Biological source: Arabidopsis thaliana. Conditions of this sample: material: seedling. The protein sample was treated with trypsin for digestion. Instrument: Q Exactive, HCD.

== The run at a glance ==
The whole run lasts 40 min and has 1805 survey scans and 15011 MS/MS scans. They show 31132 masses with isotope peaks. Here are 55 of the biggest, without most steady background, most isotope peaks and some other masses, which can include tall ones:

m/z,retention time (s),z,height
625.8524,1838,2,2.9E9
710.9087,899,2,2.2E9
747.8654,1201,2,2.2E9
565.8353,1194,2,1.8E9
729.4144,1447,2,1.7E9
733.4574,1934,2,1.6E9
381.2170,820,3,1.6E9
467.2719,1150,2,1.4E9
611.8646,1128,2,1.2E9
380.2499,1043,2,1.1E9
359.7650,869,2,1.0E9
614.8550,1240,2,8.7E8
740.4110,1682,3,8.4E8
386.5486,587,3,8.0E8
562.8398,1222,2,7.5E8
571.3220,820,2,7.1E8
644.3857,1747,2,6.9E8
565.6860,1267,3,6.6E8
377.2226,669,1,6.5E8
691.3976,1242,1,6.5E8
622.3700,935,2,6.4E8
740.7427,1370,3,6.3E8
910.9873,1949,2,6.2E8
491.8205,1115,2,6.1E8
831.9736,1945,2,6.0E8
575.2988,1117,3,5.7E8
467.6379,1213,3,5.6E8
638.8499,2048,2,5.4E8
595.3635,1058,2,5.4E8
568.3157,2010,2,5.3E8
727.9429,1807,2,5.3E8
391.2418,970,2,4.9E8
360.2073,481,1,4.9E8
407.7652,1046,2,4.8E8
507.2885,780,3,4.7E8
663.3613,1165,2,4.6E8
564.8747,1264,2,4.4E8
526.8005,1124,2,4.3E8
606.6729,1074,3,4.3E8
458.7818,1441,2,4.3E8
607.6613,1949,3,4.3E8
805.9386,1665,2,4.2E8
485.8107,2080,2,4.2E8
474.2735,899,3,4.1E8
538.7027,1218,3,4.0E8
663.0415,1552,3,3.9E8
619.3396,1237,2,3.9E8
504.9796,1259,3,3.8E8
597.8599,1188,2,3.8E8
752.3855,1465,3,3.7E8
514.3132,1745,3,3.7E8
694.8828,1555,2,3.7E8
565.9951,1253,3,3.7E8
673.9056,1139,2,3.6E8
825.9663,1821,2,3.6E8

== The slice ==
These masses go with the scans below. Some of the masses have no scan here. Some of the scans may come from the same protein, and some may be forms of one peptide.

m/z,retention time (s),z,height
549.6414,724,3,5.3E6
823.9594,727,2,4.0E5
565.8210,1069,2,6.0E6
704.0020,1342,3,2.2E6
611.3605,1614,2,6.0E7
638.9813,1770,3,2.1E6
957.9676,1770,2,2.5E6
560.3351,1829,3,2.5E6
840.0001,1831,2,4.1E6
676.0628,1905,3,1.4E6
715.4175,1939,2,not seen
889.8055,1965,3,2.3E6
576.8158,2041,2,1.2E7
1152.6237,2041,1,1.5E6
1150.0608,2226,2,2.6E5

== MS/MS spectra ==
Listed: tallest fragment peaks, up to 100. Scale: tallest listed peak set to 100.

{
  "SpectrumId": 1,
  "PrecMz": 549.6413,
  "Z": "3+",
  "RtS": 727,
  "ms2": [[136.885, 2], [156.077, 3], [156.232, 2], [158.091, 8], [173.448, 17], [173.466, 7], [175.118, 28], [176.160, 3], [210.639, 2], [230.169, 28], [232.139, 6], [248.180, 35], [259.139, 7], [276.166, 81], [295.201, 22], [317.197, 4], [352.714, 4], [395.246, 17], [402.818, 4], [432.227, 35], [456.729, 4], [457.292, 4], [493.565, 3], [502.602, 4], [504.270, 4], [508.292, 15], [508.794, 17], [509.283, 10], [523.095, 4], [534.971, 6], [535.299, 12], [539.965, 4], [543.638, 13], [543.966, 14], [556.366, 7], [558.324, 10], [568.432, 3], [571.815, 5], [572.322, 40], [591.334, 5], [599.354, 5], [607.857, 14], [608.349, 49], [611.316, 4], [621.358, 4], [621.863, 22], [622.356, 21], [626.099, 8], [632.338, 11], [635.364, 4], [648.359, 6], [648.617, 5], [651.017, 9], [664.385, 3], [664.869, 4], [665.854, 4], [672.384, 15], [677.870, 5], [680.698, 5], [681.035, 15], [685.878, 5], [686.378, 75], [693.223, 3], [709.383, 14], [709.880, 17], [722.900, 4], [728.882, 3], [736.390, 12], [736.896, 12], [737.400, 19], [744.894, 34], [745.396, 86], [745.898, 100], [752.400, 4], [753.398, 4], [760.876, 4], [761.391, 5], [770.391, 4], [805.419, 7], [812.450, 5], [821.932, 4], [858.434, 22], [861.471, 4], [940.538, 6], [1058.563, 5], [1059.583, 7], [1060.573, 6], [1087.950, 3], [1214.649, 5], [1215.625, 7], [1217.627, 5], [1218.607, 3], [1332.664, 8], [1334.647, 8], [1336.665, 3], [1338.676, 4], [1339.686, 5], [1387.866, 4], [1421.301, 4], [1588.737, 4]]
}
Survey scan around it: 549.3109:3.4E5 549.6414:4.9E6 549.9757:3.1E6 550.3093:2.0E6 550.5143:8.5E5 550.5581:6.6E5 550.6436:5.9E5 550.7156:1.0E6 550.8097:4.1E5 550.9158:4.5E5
Hits:
  (+229.16)-SDK(+229.16)PEQVETR, probability 99%
From: IAA-alanine resistance protein 1 (IAR1, Q9M647)
Peak assignments: y1 = 175.118, y2 = 276.166, y4 = 504.270, y5 = 632.338, y6 = 761.391, y7 = 858.434, y8(2+) = 608.349, y9(2+) = 665.854, b1 = 317.197, b2 = 432.227, b3(2+) = 395.246, b5(2+) = 508.292, b6(2+) = 572.322, b7(2+) = 621.863, b8(2+) = 686.378, b9(2+) = 736.896, y1-NH3 = 158.091, y2-NH3 = 259.139, y8-H2O(2+) = 599.354, b8-NH3(2+) = 677.870, p-H2O(3+) = 543.638, p-NH3(3+) = 543.966, whole tag = 230.169, b5(2+) 13C = 508.794, b9(2+) 13C = 737.400

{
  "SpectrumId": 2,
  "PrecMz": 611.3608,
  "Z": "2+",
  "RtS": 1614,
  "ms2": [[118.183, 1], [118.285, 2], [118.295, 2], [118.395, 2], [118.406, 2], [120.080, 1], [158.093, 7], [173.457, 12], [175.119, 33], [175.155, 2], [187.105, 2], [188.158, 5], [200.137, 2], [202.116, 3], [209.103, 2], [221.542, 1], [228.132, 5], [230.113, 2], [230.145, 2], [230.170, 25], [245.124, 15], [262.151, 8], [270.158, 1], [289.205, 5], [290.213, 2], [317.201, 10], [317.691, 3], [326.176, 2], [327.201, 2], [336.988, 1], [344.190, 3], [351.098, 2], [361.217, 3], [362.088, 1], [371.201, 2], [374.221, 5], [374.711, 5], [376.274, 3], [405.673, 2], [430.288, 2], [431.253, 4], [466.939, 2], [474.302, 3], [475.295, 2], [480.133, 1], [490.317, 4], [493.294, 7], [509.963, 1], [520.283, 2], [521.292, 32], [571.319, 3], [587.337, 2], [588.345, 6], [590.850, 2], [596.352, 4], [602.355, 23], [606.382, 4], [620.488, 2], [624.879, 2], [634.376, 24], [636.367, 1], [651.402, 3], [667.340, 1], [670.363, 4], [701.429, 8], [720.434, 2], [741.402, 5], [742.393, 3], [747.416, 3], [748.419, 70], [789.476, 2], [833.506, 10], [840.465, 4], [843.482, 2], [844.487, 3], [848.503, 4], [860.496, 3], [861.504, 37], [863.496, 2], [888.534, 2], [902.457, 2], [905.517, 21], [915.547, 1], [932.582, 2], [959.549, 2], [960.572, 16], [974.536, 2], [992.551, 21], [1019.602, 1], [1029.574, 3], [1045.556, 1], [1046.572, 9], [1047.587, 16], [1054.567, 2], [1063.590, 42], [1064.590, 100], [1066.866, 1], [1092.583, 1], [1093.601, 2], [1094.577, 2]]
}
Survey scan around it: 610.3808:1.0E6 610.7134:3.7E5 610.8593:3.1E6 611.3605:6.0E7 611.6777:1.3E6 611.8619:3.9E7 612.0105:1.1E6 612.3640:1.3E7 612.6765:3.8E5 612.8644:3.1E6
Hits:
  (+229.16)-SGFINLVSR, probability 99%
From: UTP--glucose-1-phosphate uridylyltransferase 1 (UGP1, P57751)
Peak assignments: y1 = 175.119, y2 = 262.151, y3 = 361.217, y4 = 474.302, y5 = 588.345, y6 = 701.429, y7 = 848.503, y8 = 905.517, b1 = 317.201, b2 = 374.221, b3 = 521.292, b4 = 634.376, b5 = 748.419, b6 = 861.504, b7 = 960.572, y1-NH3 = 158.093, y2-NH3 = 245.124, y3-NH3 = 344.190, y5-NH3 = 571.319, b6-H2O = 843.482, a1 = 289.205, a3 = 493.294, a4 = 606.382, a6 = 833.506, a7 = 932.582, p-H2O(2+) = 602.355, IN-CO internal = 200.137, IN internal = 228.132, NLV internal = 327.201, imm F = 120.080, whole tag = 230.170

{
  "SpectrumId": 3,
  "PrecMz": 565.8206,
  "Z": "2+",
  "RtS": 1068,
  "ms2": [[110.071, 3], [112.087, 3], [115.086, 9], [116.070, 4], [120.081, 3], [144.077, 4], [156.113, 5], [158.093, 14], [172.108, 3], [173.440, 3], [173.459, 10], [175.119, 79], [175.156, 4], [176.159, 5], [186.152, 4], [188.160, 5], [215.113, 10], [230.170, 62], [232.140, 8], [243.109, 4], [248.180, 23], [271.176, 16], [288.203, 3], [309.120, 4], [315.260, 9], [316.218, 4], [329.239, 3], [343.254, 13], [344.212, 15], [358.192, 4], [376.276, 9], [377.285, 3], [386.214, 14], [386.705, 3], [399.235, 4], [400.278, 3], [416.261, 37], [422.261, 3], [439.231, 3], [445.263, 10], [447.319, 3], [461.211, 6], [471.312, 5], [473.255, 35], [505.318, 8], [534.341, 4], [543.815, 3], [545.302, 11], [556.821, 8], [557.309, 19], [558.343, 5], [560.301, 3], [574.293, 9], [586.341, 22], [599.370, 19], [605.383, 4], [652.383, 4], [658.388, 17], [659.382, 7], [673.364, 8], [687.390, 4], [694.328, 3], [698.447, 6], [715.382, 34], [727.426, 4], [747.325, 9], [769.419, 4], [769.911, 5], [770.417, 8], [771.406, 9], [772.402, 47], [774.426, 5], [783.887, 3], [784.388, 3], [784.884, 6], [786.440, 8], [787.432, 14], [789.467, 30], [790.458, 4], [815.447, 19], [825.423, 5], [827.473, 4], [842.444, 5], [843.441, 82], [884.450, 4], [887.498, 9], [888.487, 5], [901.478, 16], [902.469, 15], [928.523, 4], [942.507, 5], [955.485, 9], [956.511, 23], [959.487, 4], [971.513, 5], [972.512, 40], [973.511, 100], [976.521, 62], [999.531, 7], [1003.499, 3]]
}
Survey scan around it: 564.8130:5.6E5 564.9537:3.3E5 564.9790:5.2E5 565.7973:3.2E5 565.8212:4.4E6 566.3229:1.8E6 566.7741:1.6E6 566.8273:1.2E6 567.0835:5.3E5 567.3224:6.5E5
Hits:
  (+229.16)-NEIEGAIR, probability 99%
From: UDP-glycosyltransferase 76C5 (UGT76C5, Q9FI97)
Peak assignments: y1 = 175.119, y2 = 288.203, y4 = 416.261, y5 = 545.302, y6 = 658.388, y7 = 787.432, b1 = 344.212, b2 = 473.255, b3 = 586.341, b4 = 715.382, b5 = 772.402, b6 = 843.441, y1-NH3 = 158.093, y2-NH3 = 271.176, y4-NH3 = 399.235, y7-H2O = 769.419, b6-H2O = 825.423, a1 = 316.218, a2 = 445.263, a3 = 558.343, a4 = 687.390, a6 = 815.447, p-H2O(2+) = 556.821, p-NH3(2+) = 557.309, imm R-NH3 = 112.087, whole tag = 230.170

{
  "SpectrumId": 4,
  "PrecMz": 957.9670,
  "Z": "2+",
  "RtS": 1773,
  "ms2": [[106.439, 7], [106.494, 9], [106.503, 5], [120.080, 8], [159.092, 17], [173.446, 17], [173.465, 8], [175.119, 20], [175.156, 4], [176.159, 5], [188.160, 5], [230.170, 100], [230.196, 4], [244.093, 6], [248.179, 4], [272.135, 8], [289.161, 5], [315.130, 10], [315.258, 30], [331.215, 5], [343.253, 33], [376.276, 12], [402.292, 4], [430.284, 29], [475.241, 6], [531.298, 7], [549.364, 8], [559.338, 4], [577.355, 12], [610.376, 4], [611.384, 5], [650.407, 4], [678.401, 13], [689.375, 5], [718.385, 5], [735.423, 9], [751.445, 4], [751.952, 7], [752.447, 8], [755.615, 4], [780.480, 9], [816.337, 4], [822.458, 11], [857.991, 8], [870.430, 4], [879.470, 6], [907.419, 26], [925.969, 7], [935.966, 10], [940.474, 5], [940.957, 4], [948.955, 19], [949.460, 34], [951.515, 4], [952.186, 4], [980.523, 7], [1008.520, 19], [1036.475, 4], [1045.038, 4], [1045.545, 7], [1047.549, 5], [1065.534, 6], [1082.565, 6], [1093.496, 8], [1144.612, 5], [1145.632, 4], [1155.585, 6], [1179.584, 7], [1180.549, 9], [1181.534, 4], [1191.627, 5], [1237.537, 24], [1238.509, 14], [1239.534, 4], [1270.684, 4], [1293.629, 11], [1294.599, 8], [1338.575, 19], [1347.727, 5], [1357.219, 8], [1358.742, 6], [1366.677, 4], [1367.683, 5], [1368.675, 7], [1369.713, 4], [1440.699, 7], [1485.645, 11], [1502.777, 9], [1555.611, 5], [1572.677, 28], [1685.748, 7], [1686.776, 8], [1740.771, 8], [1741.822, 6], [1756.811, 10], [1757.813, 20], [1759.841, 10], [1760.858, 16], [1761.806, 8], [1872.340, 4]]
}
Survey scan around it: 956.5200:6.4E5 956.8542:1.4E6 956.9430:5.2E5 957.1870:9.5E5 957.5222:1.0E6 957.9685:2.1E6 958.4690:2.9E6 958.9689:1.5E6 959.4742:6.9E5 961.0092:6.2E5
Hits:
  (+229.16)-LSFTGSGEGNGGFWNR, probability 99%
From: Thioredoxin reductase 2 (NTR2, Q39242)
Peak assignments: y1 = 175.119, y2 = 289.161, y3 = 475.241, y8 = 907.419, y9 = 1036.475, y10 = 1093.496, y12 = 1237.537, y13 = 1338.575, y14 = 1485.645, y15 = 1572.677, b1 = 343.253, b2 = 430.284, b3 = 577.355, b4 = 678.401, b5 = 735.423, b6 = 822.458, b7 = 879.470, b8 = 1008.520, b9 = 1065.534, b10 = 1179.584, b12 = 1293.629, b13 = 1440.699, y2-NH3 = 272.135, b3-H2O = 559.338, a1 = 315.258, a2 = 402.292, a3 = 549.364, a4 = 650.407, a8 = 980.523, p-H2O(2+) = 948.955, p-NH3(2+) = 949.460, GEG internal = 244.093, imm F = 120.080, imm W = 159.092, whole tag = 230.170
Likely co-fragmented peptide: (+229.16)-TAEWGLSAVK(+229.16)PDSGDDGISFK(+229.16) (3+), giving y1 = 376.276, b3 = 531.298, y3 = 610.376, y5 = 780.480, b8 = 1045.545, b9 = 1144.612

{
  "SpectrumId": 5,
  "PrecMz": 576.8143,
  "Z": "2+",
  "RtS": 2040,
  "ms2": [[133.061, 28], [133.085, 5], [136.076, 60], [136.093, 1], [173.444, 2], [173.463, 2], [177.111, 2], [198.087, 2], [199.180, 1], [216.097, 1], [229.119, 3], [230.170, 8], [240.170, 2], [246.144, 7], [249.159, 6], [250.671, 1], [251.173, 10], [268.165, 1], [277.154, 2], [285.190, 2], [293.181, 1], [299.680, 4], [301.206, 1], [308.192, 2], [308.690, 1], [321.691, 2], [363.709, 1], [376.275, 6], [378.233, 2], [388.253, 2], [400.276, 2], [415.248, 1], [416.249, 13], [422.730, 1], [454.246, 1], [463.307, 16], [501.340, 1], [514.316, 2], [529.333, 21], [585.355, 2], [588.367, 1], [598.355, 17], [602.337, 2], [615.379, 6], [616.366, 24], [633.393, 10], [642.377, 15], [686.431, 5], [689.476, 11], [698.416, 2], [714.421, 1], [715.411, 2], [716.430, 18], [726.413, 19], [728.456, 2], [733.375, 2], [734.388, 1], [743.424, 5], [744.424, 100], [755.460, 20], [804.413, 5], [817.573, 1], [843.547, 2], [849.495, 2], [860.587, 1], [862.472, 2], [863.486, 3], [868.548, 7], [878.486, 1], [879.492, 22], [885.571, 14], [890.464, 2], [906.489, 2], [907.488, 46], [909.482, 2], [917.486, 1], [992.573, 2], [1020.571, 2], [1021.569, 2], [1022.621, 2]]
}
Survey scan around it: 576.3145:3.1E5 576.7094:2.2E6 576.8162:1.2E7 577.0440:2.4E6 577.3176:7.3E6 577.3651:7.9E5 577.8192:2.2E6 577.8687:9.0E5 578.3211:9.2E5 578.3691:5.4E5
Hits:
  (+229.16)-WLSQYIN, probability 99%
From: Small COPII coat GTPase SAR1B (SAR1B, Q01474)
Peak assignments: y1 = 133.061, y2 = 246.144, b1 = 416.249, b2 = 529.333, b3 = 616.366, b4 = 744.424, b5 = 907.488, b6 = 1020.571, y2-NH3 = 229.119, b3-H2O = 598.355, b4-H2O = 726.413, b5-NH3 = 890.464, a1 = 388.253, a2 = 501.340, a3 = 588.367, a4 = 716.430, a5 = 879.492, a6 = 992.573, SQ-H2O internal = 198.087, SQ internal = 216.097, YI-CO internal = 249.159, YI internal = 277.154, imm Y = 136.076, whole tag = 230.170, b6 13C = 1021.569

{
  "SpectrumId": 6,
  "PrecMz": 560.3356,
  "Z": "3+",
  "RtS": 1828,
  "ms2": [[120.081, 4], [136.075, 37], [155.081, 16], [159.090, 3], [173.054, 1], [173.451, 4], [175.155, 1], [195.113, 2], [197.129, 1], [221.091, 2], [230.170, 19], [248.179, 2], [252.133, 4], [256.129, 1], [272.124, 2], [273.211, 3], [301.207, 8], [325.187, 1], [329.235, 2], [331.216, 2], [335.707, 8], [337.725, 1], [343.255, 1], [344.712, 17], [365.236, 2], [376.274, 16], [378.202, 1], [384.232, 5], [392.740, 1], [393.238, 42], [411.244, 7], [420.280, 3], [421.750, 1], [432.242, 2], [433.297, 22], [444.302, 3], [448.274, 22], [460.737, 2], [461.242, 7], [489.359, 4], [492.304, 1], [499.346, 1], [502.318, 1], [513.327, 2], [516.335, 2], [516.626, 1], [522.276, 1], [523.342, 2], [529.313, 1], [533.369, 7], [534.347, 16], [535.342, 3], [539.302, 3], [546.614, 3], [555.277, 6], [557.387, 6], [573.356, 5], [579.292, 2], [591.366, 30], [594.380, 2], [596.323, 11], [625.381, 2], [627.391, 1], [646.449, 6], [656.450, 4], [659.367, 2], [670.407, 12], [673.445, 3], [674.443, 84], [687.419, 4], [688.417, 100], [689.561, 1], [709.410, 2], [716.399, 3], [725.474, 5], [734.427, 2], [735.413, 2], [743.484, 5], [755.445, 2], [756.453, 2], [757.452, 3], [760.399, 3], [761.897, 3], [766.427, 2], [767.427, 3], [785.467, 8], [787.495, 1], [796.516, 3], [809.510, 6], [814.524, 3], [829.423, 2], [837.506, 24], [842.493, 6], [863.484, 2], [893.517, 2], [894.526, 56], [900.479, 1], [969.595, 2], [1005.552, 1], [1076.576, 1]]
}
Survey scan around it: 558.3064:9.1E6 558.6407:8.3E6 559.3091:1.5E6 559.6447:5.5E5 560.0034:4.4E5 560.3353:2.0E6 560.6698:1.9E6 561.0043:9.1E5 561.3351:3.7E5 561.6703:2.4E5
Hits:
  (+229.16)-AFLLYGPPGTGK(+229.16), probability 99%
From: Protein SUPPRESSOR OF K(+) TRANSPORT GROWTH DEFECT 1 (SKD1, Q9ZNT0)
Peak assignments: y1 = 376.274, y2 = 433.297, y3 = 534.347, y4 = 591.366, y5 = 688.417, y5(2+) = 344.712, y6 = 785.467, y6(2+) = 393.238, y7 = 842.493, y7(2+) = 421.750, y8 = 1005.552, y10(3+) = 411.244, b1 = 301.207, b2 = 448.274, b4 = 674.443, b5 = 837.506, b6 = 894.526, y3-H2O = 516.335, y4-H2O = 573.356, y5-H2O = 670.407, y5-H2O(2+) = 335.707, y6-H2O(2+) = 384.232, a1 = 273.211, a2 = 420.280, a4 = 646.449, a5 = 809.510, GP internal = 155.081, PP internal = 195.113, YG internal = 221.091, GPP internal = 252.133, PGT internal = 256.129, imm F = 120.081, imm Y = 136.075, whole tag = 230.170

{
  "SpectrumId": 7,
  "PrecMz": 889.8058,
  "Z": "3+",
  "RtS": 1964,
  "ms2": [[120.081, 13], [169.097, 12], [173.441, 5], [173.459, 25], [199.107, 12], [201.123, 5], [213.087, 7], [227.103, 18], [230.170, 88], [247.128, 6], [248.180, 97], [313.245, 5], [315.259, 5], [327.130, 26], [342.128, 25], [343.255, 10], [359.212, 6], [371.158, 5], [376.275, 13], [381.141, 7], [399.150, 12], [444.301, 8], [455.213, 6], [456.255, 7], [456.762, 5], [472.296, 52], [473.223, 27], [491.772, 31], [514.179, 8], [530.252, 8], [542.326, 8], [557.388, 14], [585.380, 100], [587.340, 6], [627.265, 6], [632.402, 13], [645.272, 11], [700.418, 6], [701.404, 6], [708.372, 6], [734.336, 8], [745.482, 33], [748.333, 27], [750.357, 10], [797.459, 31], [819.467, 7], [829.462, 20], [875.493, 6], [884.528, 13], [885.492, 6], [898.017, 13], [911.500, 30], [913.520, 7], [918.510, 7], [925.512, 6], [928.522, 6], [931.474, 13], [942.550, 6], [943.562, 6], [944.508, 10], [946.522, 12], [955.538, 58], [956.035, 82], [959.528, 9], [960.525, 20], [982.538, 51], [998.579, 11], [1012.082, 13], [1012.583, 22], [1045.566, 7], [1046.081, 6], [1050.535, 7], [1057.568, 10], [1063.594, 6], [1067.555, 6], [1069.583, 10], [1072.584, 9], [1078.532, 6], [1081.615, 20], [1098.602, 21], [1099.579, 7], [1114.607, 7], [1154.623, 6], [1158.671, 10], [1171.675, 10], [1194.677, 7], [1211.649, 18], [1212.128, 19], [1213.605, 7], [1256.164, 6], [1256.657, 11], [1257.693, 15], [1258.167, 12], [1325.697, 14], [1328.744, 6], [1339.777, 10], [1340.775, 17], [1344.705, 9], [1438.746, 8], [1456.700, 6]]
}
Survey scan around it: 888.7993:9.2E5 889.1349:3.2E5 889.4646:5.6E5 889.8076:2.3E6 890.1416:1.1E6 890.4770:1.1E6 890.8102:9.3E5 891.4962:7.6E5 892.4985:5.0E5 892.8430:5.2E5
Hits:
  (+229.16)-LEIPDNAVLENK(+229.16)DIN(+0.98)GPEDL, probability 98%
From: UTP--glucose-1-phosphate uridylyltransferase 1 (UGP1, P57751)
Peak assignments: y2 = 247.128, y4 = 473.223, y5 = 530.252, y6 = 645.272, y10 = 1344.705, b1 = 343.255, b2 = 472.296, b3 = 585.380, b5 = 797.459, b6 = 911.500, b7 = 982.538, b8 = 1081.615, b9 = 1194.677, b12(2+) = 898.017, b13(2+) = 955.538, b14(2+) = 1012.082, b15(2+) = 1069.583, y4-H2O = 455.213, y6-H2O = 627.265, y9-NH3 = 1213.605, y11-NH3 = 1456.700, b8-H2O = 1063.594, b13-H2O(2+) = 946.522, a1 = 315.259, a2 = 444.301, a3 = 557.388, PDN internal = 327.130, PED internal = 342.128, N(+0.98)GPE internal = 399.150, NK(+229.16)DI internal = 700.418, K(+229.16)DIN(+0.98) internal = 701.404, whole tag = 230.170, b13(2+) 13C = 956.035, b14(2+) 13C = 1012.583

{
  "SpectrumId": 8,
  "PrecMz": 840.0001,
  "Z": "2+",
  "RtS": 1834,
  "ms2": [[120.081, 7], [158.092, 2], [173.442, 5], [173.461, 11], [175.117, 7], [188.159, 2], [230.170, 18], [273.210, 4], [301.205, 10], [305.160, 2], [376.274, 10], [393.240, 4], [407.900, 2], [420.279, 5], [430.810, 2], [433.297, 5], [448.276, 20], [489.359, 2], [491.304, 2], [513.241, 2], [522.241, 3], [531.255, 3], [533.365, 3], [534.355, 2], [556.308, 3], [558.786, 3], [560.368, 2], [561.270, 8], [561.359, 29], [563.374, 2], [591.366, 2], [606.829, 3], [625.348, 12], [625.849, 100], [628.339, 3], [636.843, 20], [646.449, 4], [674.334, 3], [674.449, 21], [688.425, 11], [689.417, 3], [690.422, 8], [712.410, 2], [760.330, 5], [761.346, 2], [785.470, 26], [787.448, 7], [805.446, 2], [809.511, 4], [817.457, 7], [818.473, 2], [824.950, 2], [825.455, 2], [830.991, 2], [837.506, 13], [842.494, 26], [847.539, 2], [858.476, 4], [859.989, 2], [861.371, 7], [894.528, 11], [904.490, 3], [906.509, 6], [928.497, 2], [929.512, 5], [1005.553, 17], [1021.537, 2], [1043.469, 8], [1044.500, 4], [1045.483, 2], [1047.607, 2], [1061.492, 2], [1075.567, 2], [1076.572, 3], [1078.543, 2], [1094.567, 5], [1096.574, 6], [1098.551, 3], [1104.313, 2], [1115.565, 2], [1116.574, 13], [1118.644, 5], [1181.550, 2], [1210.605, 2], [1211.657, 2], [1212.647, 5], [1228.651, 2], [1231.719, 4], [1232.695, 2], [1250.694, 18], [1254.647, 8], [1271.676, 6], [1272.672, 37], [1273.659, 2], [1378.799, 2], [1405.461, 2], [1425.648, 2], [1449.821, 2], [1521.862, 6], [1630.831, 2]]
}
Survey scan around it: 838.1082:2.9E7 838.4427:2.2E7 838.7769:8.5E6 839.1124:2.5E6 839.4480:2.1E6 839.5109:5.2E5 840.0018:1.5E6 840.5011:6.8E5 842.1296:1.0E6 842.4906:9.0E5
Same neutral mass as scan 6, at another charge and at about the same time. Shared peaks include scan 6's y1, y2, y4, y5, y6, y6(2+), y7 and y8.
Hits:
  (+229.16)-AFLLYGPPGTGK(+229.16), probability 99%
From: Protein SUPPRESSOR OF K(+) TRANSPORT GROWTH DEFECT 1 (SKD1, Q9ZNT0)
Peak assignments: y1 = 376.274, y2 = 433.297, y4 = 591.366, y5 = 688.425, y6 = 785.470, y6(2+) = 393.240, y7 = 842.494, y8 = 1005.553, y9 = 1118.644, y10 = 1231.719, y11 = 1378.799, b1 = 301.205, b2 = 448.276, b3 = 561.359, b4 = 674.449, b5 = 837.506, b6 = 894.528, y7-NH3 = 825.455, a1 = 273.210, a2 = 420.279, a3 = 533.365, a4 = 646.449, a5 = 809.511, p-H2O(2+) = 830.991, imm F = 120.081, whole tag = 230.170
Likely co-fragmented peptide: (+229.16)-ADDGGDTVTFMFESPTQDK(+229.16) (3+), giving y2 = 491.304, b6 = 760.330, y5 = 817.457, y6 = 904.490, b9 = 1061.492

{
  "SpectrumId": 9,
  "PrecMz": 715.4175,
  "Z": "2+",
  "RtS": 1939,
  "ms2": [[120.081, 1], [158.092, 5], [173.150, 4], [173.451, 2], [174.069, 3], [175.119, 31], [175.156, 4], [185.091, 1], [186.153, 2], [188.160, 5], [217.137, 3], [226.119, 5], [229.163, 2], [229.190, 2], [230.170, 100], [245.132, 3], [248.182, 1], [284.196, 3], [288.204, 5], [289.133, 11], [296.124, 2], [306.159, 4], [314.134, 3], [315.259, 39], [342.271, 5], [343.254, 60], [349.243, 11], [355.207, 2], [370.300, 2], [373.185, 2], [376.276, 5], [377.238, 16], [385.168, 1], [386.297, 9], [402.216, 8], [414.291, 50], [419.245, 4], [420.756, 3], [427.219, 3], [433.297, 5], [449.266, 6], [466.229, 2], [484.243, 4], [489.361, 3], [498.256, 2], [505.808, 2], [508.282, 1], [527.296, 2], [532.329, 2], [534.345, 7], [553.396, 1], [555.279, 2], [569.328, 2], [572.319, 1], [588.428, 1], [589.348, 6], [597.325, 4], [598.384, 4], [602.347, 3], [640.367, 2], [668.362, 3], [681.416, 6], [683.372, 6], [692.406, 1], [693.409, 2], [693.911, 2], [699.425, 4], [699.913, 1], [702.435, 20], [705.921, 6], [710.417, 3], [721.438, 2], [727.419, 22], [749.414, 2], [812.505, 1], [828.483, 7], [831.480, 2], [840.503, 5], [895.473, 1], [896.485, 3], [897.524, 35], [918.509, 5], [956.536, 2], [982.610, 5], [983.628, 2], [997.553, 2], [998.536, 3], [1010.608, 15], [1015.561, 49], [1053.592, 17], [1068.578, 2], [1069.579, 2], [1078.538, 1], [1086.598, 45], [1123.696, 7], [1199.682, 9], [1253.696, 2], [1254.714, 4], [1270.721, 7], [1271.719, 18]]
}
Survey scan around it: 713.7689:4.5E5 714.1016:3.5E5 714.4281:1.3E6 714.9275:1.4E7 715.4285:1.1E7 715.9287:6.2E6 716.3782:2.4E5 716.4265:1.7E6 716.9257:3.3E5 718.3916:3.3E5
Hits:
  (+229.16)-FPQFFTGK(+229.16), probability 90%
From: Protein SUPPRESSOR OF K(+) TRANSPORT GROWTH DEFECT 1 (SKD1, Q9ZNT0)
Peak assignments: y1 = 376.276, y2 = 433.297, y3 = 534.345, y4 = 681.416, y5 = 828.483, y6 = 956.536, y7 = 1053.592, y7(2+) = 527.296, b1 = 377.238, b3 = 602.347, b4 = 749.414, b5 = 896.485, a1 = 349.243, imm F = 120.081, whole tag = 230.170
Likely co-fragmented peptide: (+229.16)-IAPSELGILMR (2+), giving y1 = 175.119, y2 = 306.159, b2 = 414.291, y3 = 419.245, y4 = 532.329, y5 = 589.348, y6 = 702.435, b5 = 727.419, y7 = 831.480, b6 = 840.503, b7 = 897.524, y8 = 918.509, b8 = 1010.608, y9 = 1015.561, y10 = 1086.598, b9 = 1123.696

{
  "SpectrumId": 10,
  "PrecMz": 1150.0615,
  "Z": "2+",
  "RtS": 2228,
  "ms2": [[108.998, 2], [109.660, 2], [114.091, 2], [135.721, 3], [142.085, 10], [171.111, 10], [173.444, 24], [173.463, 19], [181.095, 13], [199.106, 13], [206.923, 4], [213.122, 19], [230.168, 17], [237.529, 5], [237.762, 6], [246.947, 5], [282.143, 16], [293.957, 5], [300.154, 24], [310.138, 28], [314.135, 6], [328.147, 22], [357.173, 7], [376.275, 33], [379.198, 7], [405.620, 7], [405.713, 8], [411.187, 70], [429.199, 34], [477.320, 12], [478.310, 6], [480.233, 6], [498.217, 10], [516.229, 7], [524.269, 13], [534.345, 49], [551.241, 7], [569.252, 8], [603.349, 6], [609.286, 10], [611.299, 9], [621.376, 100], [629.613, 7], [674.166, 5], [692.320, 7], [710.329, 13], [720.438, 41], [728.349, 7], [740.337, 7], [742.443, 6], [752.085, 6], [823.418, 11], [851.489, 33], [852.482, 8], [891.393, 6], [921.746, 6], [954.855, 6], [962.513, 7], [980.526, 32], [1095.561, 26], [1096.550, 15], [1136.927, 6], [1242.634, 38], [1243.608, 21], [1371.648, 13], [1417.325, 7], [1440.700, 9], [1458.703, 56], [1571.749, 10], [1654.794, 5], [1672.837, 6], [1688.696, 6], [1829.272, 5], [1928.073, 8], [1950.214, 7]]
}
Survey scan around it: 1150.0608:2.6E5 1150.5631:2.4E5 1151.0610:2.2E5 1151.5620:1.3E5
Hits: no peptide assigned

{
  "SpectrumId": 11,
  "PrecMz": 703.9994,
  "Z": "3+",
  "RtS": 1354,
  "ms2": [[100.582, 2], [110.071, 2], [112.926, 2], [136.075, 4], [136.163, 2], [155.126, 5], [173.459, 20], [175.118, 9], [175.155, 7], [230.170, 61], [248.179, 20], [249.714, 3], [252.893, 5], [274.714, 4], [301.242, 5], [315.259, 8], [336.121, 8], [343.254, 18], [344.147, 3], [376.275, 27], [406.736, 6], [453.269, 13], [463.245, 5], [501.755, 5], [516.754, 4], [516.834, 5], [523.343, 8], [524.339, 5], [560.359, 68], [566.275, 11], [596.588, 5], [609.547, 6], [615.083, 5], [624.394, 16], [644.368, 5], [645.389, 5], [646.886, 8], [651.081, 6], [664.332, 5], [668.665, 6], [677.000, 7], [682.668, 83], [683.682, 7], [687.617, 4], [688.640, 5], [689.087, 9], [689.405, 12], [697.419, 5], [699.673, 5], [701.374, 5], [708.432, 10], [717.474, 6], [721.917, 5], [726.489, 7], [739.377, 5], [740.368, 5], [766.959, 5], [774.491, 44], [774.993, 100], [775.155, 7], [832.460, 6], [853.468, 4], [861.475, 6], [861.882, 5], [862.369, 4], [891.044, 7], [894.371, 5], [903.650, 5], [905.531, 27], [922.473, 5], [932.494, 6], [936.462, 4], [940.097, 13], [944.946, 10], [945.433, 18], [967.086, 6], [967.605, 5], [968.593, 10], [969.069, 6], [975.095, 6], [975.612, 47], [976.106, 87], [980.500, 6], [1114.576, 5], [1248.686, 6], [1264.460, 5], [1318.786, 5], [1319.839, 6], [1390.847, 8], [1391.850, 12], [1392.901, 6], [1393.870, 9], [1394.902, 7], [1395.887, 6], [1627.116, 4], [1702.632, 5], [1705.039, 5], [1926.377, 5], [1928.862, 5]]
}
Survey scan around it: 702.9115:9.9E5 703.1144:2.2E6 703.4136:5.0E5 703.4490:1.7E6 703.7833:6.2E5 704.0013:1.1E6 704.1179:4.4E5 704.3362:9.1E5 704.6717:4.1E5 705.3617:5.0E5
Hits: unassigned

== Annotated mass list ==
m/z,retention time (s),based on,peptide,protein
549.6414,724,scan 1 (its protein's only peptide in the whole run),(+229.16)-SDK(+229.16)PEQVETR,IAR1 (rests on one peptide)
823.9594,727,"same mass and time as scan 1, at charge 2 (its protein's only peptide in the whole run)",(+229.16)-SDK(+229.16)PEQVETR,IAR1 (rests on one peptide)
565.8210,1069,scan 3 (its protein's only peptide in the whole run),(+229.16)-NEIEGAIR,UGT76C5 (rests on one peptide)
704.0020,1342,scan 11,unknown,-
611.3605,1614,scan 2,(+229.16)-SGFINLVSR,UGP1
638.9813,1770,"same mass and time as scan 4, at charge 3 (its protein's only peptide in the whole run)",(+229.16)-LSFTGSGEGNGGFWNR,NTR2 (rests on one peptide)
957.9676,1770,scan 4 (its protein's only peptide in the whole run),(+229.16)-LSFTGSGEGNGGFWNR,NTR2 (rests on one peptide)
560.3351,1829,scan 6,(+229.16)-AFLLYGPPGTGK(+229.16),SKD1
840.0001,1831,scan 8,(+229.16)-AFLLYGPPGTGK(+229.16),SKD1
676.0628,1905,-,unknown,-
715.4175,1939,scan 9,(+229.16)-FPQFFTGK(+229.16),SKD1
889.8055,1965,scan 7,(+229.16)-LEIPDNAVLENK(+229.16)DIN(+0.98)GPEDL,UGP1
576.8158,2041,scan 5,(+229.16)-WLSQYIN,SAR1B
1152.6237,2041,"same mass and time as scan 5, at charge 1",(+229.16)-WLSQYIN,SAR1B
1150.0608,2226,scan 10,unknown,-

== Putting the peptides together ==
- Scans 2 and 7: 2 peptides of UTP--glucose-1-phosphate uridylyltransferase 1 (UGP1, P57751). These scans cover residues 28-36 and 451-470 of its 470 residues.
- Scans 6, 8 and 9: 2 peptides of Protein SUPPRESSOR OF K(+) TRANSPORT GROWTH DEFECT 1 (SKD1, Q9ZNT0). These scans cover residues 154-161 and 167-178 of its 435 residues.